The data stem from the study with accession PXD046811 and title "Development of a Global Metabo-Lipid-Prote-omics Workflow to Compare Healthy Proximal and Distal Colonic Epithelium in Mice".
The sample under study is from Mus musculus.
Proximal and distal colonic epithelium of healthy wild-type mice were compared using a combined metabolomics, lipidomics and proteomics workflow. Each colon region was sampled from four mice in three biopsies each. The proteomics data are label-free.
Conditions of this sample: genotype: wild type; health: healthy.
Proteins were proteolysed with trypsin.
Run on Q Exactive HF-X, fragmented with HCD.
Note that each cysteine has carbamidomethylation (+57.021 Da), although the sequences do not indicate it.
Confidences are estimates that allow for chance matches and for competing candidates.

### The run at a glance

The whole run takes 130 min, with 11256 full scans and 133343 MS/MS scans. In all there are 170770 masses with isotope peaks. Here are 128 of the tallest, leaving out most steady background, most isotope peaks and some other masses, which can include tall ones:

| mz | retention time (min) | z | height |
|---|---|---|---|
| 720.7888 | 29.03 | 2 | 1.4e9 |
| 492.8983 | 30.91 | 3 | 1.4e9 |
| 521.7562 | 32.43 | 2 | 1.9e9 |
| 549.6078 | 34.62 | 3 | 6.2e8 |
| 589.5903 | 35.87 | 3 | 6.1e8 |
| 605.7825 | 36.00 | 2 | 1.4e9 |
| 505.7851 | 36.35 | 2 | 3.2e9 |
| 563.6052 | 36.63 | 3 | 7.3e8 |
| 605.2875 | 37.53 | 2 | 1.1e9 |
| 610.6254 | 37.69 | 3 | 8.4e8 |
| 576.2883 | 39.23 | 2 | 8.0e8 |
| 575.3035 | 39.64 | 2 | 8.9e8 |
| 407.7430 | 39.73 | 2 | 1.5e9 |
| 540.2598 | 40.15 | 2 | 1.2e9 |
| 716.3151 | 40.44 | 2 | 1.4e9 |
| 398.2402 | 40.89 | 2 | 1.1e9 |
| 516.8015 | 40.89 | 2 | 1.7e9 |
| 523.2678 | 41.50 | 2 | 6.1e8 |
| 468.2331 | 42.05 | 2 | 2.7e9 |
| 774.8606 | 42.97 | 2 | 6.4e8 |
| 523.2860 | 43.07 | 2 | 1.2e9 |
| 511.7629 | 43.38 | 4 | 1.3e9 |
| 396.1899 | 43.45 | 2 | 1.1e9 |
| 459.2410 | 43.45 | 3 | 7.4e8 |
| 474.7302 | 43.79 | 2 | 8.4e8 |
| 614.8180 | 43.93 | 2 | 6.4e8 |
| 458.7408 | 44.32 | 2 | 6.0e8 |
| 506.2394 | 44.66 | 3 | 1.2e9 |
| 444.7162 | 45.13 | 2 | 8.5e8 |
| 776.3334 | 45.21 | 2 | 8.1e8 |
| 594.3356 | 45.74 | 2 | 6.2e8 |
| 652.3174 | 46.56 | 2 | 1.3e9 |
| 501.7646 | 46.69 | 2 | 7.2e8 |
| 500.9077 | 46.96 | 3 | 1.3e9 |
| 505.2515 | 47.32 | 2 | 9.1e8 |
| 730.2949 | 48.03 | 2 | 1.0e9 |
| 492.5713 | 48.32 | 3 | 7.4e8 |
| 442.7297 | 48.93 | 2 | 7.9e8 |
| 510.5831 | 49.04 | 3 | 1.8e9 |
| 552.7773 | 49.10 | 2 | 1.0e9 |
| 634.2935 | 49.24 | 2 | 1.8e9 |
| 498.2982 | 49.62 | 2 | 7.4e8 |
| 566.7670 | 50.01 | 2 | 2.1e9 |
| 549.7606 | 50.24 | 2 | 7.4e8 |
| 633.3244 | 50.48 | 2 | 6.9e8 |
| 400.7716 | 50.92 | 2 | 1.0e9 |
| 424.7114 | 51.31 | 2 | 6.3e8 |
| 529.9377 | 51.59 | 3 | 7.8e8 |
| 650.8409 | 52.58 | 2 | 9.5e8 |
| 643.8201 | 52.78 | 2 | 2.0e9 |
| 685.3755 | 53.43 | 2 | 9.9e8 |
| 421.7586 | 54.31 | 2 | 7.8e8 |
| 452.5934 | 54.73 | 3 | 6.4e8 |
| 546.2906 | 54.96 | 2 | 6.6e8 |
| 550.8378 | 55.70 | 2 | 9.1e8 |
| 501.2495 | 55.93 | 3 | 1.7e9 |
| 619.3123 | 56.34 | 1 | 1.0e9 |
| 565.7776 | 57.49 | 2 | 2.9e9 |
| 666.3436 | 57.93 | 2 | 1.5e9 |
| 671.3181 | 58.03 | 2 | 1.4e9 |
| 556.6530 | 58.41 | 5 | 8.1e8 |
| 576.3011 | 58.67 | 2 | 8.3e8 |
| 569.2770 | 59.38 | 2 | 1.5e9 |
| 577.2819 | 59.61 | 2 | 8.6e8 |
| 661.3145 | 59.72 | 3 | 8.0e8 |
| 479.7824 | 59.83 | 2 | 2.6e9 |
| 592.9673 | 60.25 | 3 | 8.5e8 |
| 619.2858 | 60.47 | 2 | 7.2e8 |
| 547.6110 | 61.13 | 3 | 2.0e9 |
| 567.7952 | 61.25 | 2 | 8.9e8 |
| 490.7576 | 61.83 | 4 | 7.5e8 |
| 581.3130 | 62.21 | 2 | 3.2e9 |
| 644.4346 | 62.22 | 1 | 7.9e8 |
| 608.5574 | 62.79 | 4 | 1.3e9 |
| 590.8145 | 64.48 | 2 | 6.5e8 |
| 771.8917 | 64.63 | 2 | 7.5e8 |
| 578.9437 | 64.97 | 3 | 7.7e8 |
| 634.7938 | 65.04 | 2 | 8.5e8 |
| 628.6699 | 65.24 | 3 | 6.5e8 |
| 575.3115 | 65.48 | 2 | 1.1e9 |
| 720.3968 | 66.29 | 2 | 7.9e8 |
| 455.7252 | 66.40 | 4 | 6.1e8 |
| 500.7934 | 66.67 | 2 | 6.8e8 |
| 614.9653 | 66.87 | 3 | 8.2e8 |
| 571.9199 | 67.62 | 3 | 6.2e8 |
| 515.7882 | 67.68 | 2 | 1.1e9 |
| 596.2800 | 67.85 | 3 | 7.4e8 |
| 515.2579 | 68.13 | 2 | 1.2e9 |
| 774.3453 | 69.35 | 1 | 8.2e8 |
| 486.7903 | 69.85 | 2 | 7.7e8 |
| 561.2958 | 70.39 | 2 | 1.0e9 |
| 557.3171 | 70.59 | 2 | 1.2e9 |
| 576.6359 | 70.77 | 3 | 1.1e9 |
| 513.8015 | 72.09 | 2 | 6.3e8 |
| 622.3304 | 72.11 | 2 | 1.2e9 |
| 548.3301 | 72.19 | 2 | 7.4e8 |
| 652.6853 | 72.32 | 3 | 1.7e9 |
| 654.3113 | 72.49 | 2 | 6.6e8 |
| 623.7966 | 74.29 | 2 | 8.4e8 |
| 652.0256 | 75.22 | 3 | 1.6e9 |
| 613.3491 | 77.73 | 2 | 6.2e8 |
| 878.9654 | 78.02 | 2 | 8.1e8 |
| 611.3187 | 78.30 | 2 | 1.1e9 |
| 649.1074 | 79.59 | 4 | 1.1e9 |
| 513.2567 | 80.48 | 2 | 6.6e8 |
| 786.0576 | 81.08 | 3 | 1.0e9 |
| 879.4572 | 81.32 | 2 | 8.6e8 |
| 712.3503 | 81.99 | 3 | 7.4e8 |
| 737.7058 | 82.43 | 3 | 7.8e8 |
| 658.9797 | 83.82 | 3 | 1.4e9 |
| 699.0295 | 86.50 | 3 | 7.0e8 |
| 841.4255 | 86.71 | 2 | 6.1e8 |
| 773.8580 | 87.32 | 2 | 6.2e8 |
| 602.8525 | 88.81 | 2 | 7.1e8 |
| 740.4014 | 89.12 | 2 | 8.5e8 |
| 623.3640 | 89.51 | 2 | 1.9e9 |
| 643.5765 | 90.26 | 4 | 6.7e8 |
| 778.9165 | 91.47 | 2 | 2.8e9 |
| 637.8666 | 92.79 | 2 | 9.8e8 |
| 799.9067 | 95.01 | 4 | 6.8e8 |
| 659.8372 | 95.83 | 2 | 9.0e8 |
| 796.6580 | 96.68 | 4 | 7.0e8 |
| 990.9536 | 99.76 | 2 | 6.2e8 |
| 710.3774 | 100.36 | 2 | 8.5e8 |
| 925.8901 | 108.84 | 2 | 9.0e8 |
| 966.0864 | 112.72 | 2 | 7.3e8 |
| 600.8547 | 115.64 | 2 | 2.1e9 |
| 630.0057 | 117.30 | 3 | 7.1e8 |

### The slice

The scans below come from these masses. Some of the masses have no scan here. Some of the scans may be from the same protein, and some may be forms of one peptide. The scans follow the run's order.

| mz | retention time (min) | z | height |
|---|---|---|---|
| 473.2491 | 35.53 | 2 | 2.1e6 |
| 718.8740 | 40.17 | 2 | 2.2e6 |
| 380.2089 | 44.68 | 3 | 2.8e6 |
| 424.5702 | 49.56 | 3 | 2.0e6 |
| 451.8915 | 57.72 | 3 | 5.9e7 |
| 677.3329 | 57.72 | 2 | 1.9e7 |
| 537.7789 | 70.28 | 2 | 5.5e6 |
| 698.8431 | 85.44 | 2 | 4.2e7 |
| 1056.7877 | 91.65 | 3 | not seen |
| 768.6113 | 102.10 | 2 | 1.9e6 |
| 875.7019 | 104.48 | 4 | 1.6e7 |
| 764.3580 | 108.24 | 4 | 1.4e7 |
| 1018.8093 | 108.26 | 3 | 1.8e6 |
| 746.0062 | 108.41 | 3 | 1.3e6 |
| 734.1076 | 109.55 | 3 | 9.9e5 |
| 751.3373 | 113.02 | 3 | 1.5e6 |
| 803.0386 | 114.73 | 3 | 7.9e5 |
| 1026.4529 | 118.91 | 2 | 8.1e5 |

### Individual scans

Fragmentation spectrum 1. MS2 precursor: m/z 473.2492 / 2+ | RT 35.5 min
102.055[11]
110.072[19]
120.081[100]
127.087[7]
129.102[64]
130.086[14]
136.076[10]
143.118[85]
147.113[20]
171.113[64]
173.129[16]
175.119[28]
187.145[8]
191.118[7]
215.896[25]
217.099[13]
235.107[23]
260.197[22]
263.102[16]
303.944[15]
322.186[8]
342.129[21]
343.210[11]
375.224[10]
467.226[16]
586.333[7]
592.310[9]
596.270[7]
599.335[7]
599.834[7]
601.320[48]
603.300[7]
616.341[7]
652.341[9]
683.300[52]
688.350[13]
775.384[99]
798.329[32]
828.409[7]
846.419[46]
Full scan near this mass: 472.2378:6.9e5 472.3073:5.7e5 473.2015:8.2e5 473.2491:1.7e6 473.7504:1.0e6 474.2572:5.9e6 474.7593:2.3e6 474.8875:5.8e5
Matched peaks:
m/z 147.113: y1 +K
m/z 260.197: y2 +L
m/z 375.224: y3 +D
m/z 601.320: y5 +PE
m/z 688.350: y6 +S
m/z 775.384: y7 +S
m/z 846.419: y8 +A
m/z 171.113: b2 +VA
m/z 129.102: y1-18
m/z 130.086: y1-17
m/z 828.409: y8-18
m/z 143.118: a2
m/z 342.129: PED internal
m/z 102.055: immonium E
Possible identities:
- VASSPEDLK, probability 99%

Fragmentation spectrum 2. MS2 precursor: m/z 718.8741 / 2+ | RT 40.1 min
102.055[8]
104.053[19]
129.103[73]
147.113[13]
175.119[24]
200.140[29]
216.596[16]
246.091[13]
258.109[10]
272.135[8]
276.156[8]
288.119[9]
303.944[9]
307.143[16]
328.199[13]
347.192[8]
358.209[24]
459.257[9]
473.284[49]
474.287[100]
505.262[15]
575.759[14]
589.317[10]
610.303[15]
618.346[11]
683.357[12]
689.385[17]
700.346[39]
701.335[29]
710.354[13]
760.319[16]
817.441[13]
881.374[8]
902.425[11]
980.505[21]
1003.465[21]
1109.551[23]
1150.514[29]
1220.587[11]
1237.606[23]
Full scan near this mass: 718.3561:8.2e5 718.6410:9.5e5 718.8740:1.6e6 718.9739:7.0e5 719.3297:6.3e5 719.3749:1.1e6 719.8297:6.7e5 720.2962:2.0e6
Matched peaks:
m/z 147.113: y1 +K
m/z 276.156: y2 +E
m/z 347.192: y3 +A
m/z 505.262: y5 +SA
m/z 618.346: y6 +L
m/z 689.385: y7 +A
m/z 817.441: y8 +Q
m/z 980.505: y9 +Y
m/z 1109.551: y10 +E
m/z 1237.606: y11 +Q
m/z 683.357: y12(2+) +K
m/z 200.140: b2 +AK
m/z 328.199: b3 +Q
m/z 129.103: y1-18
m/z 1220.587: y11-17
m/z 610.303: y11-18(2+)
m/z 710.354: precursor-17(2+)
m/z 102.055: immonium E
Possible identities:
- AKQEYQALSAAEK, probability 99%
Apparently also in the isolation window: ADTFTEENATPNK [z=2] - b3 288.119, y3 358.209, y4 459.257, y8 902.425, y9 1003.465

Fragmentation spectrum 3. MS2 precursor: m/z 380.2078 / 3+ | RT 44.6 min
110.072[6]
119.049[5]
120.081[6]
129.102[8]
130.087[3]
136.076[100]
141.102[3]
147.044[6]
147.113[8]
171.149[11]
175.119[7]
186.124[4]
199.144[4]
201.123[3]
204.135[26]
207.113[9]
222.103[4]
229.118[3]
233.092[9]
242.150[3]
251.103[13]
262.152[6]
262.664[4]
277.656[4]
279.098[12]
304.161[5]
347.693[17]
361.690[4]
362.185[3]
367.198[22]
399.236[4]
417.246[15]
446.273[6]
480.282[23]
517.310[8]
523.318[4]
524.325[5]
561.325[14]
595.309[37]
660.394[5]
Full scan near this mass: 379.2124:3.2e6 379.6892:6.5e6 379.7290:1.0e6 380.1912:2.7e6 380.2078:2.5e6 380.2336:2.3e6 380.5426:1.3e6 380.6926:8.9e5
Matched peaks:
m/z 175.119: y1 +R
m/z 304.161: y2 +E
m/z 417.246: y3 +L
m/z 277.656: y4(2+) +H
m/z 399.236: b3 +LRE
m/z 361.690: b5(2+) +WH
m/z 362.185: y5-17(2+)
m/z 110.072: immonium H
Possible identities:
- LREWHLER, probability 90%

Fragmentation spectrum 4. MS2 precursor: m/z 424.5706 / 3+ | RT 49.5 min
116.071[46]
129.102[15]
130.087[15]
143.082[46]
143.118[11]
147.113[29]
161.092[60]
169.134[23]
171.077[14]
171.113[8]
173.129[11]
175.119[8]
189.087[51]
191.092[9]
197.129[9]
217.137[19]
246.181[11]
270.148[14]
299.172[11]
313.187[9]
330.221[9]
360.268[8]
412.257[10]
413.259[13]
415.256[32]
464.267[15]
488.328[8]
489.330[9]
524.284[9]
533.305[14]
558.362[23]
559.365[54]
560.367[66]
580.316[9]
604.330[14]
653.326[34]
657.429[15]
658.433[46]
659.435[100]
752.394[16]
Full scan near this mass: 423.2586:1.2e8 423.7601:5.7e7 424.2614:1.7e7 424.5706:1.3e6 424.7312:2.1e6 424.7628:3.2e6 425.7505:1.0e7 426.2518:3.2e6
Matched peaks:
m/z 175.119: y1 +R
m/z 464.267: y8(2+)
m/z 171.113: b2 +VA
m/z 143.118: a2
Possible identities:
- VASSPEDLKLGR, probability 90%

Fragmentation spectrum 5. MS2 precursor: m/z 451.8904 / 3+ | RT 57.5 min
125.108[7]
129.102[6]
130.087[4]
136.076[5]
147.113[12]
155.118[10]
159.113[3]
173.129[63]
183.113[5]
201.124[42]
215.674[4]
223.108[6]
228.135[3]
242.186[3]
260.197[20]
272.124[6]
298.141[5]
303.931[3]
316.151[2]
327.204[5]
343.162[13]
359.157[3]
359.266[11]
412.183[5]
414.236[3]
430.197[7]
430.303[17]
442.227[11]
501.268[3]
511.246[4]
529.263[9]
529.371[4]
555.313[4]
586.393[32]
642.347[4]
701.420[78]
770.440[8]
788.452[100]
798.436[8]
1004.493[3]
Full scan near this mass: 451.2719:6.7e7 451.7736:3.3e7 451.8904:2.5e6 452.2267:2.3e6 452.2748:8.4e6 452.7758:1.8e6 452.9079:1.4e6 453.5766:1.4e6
Matched peaks:
m/z 147.113: y1 +K
m/z 1004.493: y8
m/z 129.102: y1-18
m/z 130.087: y1-17
m/z 159.113: a2
m/z 136.076: immonium Y
Possible identities:
- VSYGSWYQHVK, probability 60%
- something else, probability 40%
Apparently also in the isolation window: LSDGVAVLK [z=2] - b2 201.124, y2 260.197, b3 316.151, y3 359.266, y4 430.303, y5 529.371, y6 586.393, b7 642.347, y7 701.420, y8 788.452

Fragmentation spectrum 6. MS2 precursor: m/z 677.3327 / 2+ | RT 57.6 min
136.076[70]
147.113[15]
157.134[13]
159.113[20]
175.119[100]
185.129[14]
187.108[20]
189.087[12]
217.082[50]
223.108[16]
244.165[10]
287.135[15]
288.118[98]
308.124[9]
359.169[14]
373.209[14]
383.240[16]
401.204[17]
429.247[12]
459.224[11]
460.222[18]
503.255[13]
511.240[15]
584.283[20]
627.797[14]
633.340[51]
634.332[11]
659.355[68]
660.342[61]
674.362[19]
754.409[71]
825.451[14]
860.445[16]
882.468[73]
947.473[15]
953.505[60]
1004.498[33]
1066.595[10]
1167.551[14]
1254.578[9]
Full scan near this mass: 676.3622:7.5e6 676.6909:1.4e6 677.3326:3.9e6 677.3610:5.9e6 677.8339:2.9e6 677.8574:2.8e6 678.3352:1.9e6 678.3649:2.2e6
Matched peaks:
m/z 147.113: y1 +K
m/z 383.240: y3 +HV
m/z 674.362: y5 +YQ
m/z 860.445: y6 +W
m/z 947.473: y7 +S
m/z 1004.498: y8 +G
m/z 1167.551: y9 +Y
m/z 584.283: y9(2+)
m/z 627.797: y10(2+) +S
m/z 187.108: b2 +VS
m/z 159.113: a2
m/z 308.124: SYG internal
m/z 136.076: immonium Y
Possible identities:
- VSYGSWYQHVK, probability 99%
Apparently also in the isolation window: SEALAGAPLDNAPK [z=2] - b2 217.082, y2 244.165, b3 288.118, b4 401.204, y4 429.247, y7 754.409, y8 825.451, y9 882.468, y10 953.505, y11 1066.595

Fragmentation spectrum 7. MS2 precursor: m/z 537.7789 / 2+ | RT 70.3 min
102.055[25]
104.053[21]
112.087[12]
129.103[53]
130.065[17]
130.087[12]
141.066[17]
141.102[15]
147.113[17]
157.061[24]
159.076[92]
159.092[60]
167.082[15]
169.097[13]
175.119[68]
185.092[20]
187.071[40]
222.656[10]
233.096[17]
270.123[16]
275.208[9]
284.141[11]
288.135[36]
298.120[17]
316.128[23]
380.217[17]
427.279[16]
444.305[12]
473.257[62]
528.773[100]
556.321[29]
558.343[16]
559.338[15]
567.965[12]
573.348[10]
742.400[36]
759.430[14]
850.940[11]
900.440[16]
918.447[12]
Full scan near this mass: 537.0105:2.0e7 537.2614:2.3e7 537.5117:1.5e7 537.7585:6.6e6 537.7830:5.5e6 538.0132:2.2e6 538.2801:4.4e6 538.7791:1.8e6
Matched peaks:
m/z 175.119: y1 +R
m/z 444.305: y3 +LR
m/z 573.348: y4 +E
m/z 759.430: y5 +W
m/z 380.217: y5(2+)
m/z 473.257: y6(2+) +W
m/z 316.128: b2 +EW
m/z 900.440: b6
m/z 427.279: y3-17
m/z 556.321: y4-17
m/z 742.400: y5-17
m/z 298.120: b2-18
m/z 102.055: a1
m/z 288.135: a2
m/z 528.773: precursor-18(2+)
m/z 112.087: immonium R-17
m/z 159.092: immonium W
Possible identities:
- EWWELRR, probability 99%

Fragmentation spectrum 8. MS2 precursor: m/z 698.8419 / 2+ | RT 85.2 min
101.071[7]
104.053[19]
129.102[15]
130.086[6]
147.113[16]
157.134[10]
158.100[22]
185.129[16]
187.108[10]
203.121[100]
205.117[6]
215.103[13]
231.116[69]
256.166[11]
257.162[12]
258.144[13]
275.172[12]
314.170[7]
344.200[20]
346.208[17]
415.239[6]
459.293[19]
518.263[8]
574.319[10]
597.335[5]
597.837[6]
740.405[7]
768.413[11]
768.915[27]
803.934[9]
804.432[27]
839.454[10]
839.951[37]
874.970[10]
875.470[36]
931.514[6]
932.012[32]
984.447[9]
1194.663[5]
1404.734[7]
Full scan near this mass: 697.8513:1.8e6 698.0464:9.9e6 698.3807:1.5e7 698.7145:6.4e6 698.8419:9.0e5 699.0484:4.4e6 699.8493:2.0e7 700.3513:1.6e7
Matched peaks:
m/z 147.113: y1 +K
m/z 984.447: y7
m/z 215.103: b2 +DV
m/z 314.170: b3 +V
m/z 129.102: y1-18
m/z 130.086: y1-17
m/z 187.108: a2
Possible identities:
- DVVVSYYNFYK, probability 90%
Apparently also in the isolation window: MVLAAAGGVEHQQLLDLAQK [z=3] - b2 231.116, y2 275.172, b3 344.200, y3 346.208, b4 415.239, y4 459.293, y5 574.319

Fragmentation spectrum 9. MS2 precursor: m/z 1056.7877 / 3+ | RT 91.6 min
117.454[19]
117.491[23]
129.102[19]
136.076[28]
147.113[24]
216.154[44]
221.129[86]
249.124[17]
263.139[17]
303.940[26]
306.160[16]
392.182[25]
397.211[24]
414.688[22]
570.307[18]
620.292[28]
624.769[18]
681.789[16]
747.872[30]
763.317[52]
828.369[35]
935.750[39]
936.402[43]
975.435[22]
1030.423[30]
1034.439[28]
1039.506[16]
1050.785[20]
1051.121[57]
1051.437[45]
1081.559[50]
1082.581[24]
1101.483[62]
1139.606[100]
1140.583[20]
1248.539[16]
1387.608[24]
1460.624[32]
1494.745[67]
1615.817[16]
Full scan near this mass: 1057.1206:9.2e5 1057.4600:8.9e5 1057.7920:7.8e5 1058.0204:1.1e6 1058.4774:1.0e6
Matched peaks:
m/z 147.113: y1 +K
m/z 397.211: y3 +SY
m/z 828.369: y6 +CRD
m/z 414.688: y6(2+)
m/z 1030.423: y8 +SD
m/z 1248.539: y10 +FA
m/z 624.769: y10(2+)
m/z 681.789: y11(2+) +N
m/z 763.317: y12(2+) +Y
m/z 1460.624: y24(2+)
m/z 249.124: b2 +TF
m/z 1101.483: b9
m/z 1034.439: b17(2+)
m/z 129.102: y1-18
m/z 221.129: a2
m/z 1050.785: precursor-18(3+)
m/z 1051.121: precursor-17(3+)
m/z 263.139: VY internal
m/z 136.076: immonium Y
Possible identities:
- TFDGDVYRFPGLCDYNFASDCRDSYK, probability 90%

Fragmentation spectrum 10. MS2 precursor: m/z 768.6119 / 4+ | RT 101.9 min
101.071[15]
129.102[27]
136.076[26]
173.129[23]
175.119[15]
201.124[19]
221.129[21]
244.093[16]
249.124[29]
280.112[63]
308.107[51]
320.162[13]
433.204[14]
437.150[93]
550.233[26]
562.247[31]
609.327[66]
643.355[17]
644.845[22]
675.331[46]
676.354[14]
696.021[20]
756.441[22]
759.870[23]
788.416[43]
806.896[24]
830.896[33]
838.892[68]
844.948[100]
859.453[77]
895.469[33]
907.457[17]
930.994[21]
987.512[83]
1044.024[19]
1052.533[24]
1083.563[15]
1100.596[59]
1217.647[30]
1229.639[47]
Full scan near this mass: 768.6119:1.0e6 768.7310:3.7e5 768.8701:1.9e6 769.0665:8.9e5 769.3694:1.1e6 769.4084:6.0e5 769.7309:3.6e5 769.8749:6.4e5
Matched peaks: no ion series assigned
Possible identities: unassigned

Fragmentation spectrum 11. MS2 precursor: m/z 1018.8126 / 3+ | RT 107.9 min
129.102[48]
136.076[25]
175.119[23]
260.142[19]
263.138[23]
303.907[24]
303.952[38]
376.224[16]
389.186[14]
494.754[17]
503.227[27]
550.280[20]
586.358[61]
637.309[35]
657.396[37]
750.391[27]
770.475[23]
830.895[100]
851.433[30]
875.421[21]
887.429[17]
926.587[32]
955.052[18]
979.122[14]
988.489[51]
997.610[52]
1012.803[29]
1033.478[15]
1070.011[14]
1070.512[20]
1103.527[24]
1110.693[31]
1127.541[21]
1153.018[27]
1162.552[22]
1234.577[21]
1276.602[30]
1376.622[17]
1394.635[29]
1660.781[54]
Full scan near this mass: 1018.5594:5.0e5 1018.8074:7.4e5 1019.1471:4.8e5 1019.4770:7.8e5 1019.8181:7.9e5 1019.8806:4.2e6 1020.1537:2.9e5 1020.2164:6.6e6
Matched peaks:
m/z 175.119: y1 +R
m/z 550.280: y4 +PFM
m/z 637.309: y5 +S
m/z 750.391: y6 +I
m/z 851.433: y7 +T
m/z 988.489: y8 +H
m/z 494.754: y8(2+)
m/z 1103.527: y9 +D
m/z 1234.577: y10 +M
m/z 1660.781: y14
m/z 830.895: y14(2+)
m/z 887.429: y15(2+) +I
m/z 1070.011: y18(2+) +YTT
m/z 1162.552: y20(2+) +AN
m/z 1276.602: y22(2+) +PM
m/z 260.142: b2 +MK
m/z 389.186: b3 +E
m/z 503.227: b4 +N
m/z 1394.635: b12
m/z 1153.018: b20(2+)
m/z 1376.622: b12-18
m/z 1012.803: precursor-18(3+)
m/z 136.076: immonium Y
m/z 1070.512: y18(2+) 13C
Possible identities:
- MKENPMANYTTIPTEVMDHTISPFMR, probability 99%

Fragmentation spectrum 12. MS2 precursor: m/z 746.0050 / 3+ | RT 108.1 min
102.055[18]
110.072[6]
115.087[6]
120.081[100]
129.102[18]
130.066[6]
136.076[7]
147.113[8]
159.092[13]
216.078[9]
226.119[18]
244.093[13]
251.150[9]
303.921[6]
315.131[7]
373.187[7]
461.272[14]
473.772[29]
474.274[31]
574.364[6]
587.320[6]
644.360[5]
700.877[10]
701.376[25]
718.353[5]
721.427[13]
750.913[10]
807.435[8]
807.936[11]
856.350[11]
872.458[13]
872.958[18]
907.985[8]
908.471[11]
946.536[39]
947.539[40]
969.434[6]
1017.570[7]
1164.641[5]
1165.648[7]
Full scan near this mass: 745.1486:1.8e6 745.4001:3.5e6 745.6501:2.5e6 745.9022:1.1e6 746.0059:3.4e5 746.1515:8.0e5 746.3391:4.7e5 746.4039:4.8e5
Matched peaks:
m/z 147.113: y1 +K
m/z 856.350: y7
m/z 969.434: y8 +L
m/z 251.150: b2 +LH
m/z 718.353: b7
m/z 129.102: y1-18
m/z 102.055: immonium E
m/z 110.072: immonium H
m/z 120.081: immonium F
m/z 159.092: immonium W
Possible identities:
- LHPDPGTWESFLENFM[Oxidation]DGK, probability 90%
Apparently also in the isolation window: KAGLSLKDMDLIDVNEAFAPQFLSVQK [z=4] - y4 461.272, y6 721.427, y8 946.536, y9 1017.570, y10 1164.641

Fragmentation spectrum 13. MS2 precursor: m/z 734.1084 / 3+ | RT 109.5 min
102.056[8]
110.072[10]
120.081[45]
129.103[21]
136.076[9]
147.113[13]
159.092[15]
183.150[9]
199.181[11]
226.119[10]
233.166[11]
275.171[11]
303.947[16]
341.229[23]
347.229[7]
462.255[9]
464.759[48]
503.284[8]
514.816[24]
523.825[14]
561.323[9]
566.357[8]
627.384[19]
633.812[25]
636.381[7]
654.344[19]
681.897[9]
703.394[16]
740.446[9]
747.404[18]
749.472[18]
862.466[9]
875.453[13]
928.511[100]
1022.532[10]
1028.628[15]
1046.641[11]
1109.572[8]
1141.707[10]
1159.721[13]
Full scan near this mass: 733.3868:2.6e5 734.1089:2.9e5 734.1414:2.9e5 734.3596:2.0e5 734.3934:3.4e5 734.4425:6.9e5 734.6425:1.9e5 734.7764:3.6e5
Matched peaks:
m/z 147.113: y1 +K
m/z 275.171: y2 +Q
m/z 503.284: y4 +LD
m/z 703.394: y6 +SL
m/z 928.511: y8 +PQ
m/z 464.759: y8(2+)
m/z 636.381: b5
m/z 749.472: b6 +L
m/z 1046.641: b9 +PLS
m/z 523.825: b9(2+)
m/z 1159.721: b10 +L
m/z 129.103: y1-18
m/z 1028.628: b9-18
m/z 514.816: b9-18(2+)
m/z 1141.707: b10-18
m/z 740.446: b13-18(2+)
m/z 199.181: a2
m/z 226.119: PQ internal
m/z 654.344: PQSLLD internal
m/z 110.072: immonium H
Possible identities:
- IIK[Carbamyl]THLPLSLLPQSLLDQK, probability 65%
- [Carbamyl]-IIKTHLPLSLLPQSLLDQK, probability 20%
Same sequence; the site is what is uncertain.

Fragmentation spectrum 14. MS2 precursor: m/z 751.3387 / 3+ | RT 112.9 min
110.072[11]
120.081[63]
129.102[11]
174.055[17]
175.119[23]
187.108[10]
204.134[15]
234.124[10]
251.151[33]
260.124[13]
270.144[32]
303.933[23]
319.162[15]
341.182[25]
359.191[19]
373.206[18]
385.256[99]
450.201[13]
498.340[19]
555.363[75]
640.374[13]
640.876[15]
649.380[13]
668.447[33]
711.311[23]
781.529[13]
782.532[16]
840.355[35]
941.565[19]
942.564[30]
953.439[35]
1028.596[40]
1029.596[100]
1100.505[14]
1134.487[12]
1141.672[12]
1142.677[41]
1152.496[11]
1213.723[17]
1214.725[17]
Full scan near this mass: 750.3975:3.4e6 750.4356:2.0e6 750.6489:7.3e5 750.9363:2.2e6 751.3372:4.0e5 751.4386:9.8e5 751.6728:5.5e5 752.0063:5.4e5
Matched peaks:
m/z 204.134: y2 +GK
m/z 319.162: y3 +D
m/z 450.201: y4 +M
m/z 711.311: y6 +NF
m/z 840.355: y7 +E
m/z 953.439: y8 +L
m/z 1100.505: y9 +F
m/z 251.151: b2 +LH
m/z 1152.496: b10
m/z 129.102: y1-18
m/z 187.108: y2-17
m/z 1134.487: b10-18
m/z 110.072: immonium H
m/z 120.081: immonium F
Possible identities:
- LHPDPGTW[Dioxidation]ESFLENFMDGK, probability 35%
- something else, probability 65%

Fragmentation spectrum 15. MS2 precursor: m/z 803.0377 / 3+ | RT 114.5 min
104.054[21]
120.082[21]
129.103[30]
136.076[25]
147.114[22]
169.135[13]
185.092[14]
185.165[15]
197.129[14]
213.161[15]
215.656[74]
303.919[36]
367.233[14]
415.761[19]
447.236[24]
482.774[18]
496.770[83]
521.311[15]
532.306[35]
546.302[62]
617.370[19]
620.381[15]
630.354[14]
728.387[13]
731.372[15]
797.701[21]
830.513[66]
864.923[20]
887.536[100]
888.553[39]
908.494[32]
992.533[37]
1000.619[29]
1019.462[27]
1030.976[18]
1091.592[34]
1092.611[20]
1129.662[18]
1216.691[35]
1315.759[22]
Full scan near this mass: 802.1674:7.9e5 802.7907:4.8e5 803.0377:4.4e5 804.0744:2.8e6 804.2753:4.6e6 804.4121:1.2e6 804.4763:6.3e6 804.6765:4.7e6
Matched peaks:
m/z 147.114: y1 +K
m/z 617.370: y6
m/z 908.494: y8 +YQ
m/z 1030.976: y17(2+)
m/z 129.103: y1-18
m/z 728.387: y7-17
m/z 104.054: immonium M
m/z 136.076: immonium Y
Possible identities:
- SGTTWMSEIMDM[Oxidation]IYQGGKLDK, probability 25%
- SGTTWMSEIM[Oxidation]DMIYQGGKLDK, probability 20%
- SGTTWM[Oxidation]SEIMDMIYQGGKLDK, probability 15%
- something else, probability 40%
Same sequence; the site is what is uncertain.
Apparently also in the isolation window: VPFIHVGNQVVSELGPIVQFVK [z=3] - b2 197.129, y4 521.311, y5 620.381, y7 830.513, y8 887.536, b9 992.533, y9 1000.619, b10 1091.592, y10 1129.662, y11 1216.691, y12 1315.759

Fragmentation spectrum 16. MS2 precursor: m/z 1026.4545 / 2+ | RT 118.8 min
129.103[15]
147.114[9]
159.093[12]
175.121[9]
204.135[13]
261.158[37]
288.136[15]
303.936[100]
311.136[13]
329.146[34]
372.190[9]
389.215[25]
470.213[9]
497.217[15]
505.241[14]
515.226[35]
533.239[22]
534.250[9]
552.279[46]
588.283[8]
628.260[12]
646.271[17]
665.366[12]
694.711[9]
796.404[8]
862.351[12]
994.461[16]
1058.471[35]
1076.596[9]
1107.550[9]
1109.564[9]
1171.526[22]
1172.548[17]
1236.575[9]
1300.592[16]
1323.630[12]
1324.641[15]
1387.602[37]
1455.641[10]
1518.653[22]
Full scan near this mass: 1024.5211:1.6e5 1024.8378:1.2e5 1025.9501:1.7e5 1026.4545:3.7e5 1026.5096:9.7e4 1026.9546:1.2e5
Matched peaks:
m/z 147.114: y1 +K
m/z 204.135: y2 +G
m/z 261.158: y3 +G
m/z 389.215: y4 +Q
m/z 552.279: y5 +Y
m/z 665.366: y6 +I
m/z 796.404: y7 +M
m/z 1058.471: y9 +M[Oxidation]D
m/z 1171.526: y10 +I
m/z 1300.592: y11 +E
m/z 1387.602: y12 +S
m/z 1518.653: y13 +M
m/z 533.239: b5
m/z 129.103: y1-18
m/z 372.190: y4-17
m/z 1107.550: y10-64
m/z 1323.630: y12-64
m/z 329.146: b4-18
m/z 515.226: b5-18
m/z 646.271: b6-18
m/z 862.351: b8-18
m/z 505.241: a5
m/z 288.136: TW internal
m/z 159.093: immonium W
m/z 1324.641: y12-64 13C
Possible identities:
- SGTTWMSEIM[Oxidation]DMIYQGGK via the M+1 peak, probability 95%

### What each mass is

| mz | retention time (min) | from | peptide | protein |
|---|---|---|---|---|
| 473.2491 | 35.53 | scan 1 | VASSPEDLK | Mrps27 |
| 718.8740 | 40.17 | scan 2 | AKQEYQALSAAEK | Mrps27 |
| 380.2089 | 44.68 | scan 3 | LREWHLER | Mrps27 |
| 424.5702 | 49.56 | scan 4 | VASSPEDLKLGR | Mrps27 |
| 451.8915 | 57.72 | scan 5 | VSYGSWYQHVK (uncertain) | Sult1a1, if the peptide is right |
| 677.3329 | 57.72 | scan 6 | VSYGSWYQHVK | Sult1a1 |
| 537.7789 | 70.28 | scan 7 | EWWELRR | Sult1a1 |
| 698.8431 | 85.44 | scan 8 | DVVVSYYNFYK | Sult1a1 |
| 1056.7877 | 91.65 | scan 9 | TFDGDVYRFPGLCDYNFASDCRDSYK | Muc2 |
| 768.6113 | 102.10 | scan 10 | unassigned | - |
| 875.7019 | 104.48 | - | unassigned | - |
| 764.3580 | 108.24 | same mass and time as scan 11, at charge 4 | MKENPMANYTTIPTEVMDHTISPFMR | a variant or close relative of Sult1a1 |
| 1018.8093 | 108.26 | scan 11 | MKENPMANYTTIPTEVMDHTISPFMR | a variant or close relative of Sult1a1 |
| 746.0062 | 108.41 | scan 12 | LHPDPGTWESFLENFM[Oxidation]DGK | Sult1a1 |
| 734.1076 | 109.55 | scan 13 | IIK[Carbamyl]THLPLSLLPQSLLDQK (site uncertain) | Sult1a1 |
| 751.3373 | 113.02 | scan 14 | LHPDPGTW[Dioxidation]ESFLENFMDGK (only a guess) | Sult1a1, if the peptide is right |
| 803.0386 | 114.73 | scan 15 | SGTTWMSEIMDM[Oxidation]IYQGGKLDK (only a guess) | a variant or close relative of Sult1a1, if the peptide is right |
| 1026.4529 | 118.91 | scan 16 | SGTTWMSEIM[Oxidation]DMIYQGGK via the M+1 peak | a variant or close relative of Sult1a1 |

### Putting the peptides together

- Scans 1, 2, 3 and 4: 4 peptides of Small ribosomal subunit protein mS27 (Mrps27, Q8BK72). These scans cover residues 266-277, 380-387 and 401-413 of its 415 residues.
- Scans 6, 7, 8, 11, 12, 13 and 16: 7 peptides of Sulfotransferase 1A1 (Sult1a1, P52840) or of its close relatives. Scans 5, 14 and 15 may belong here too.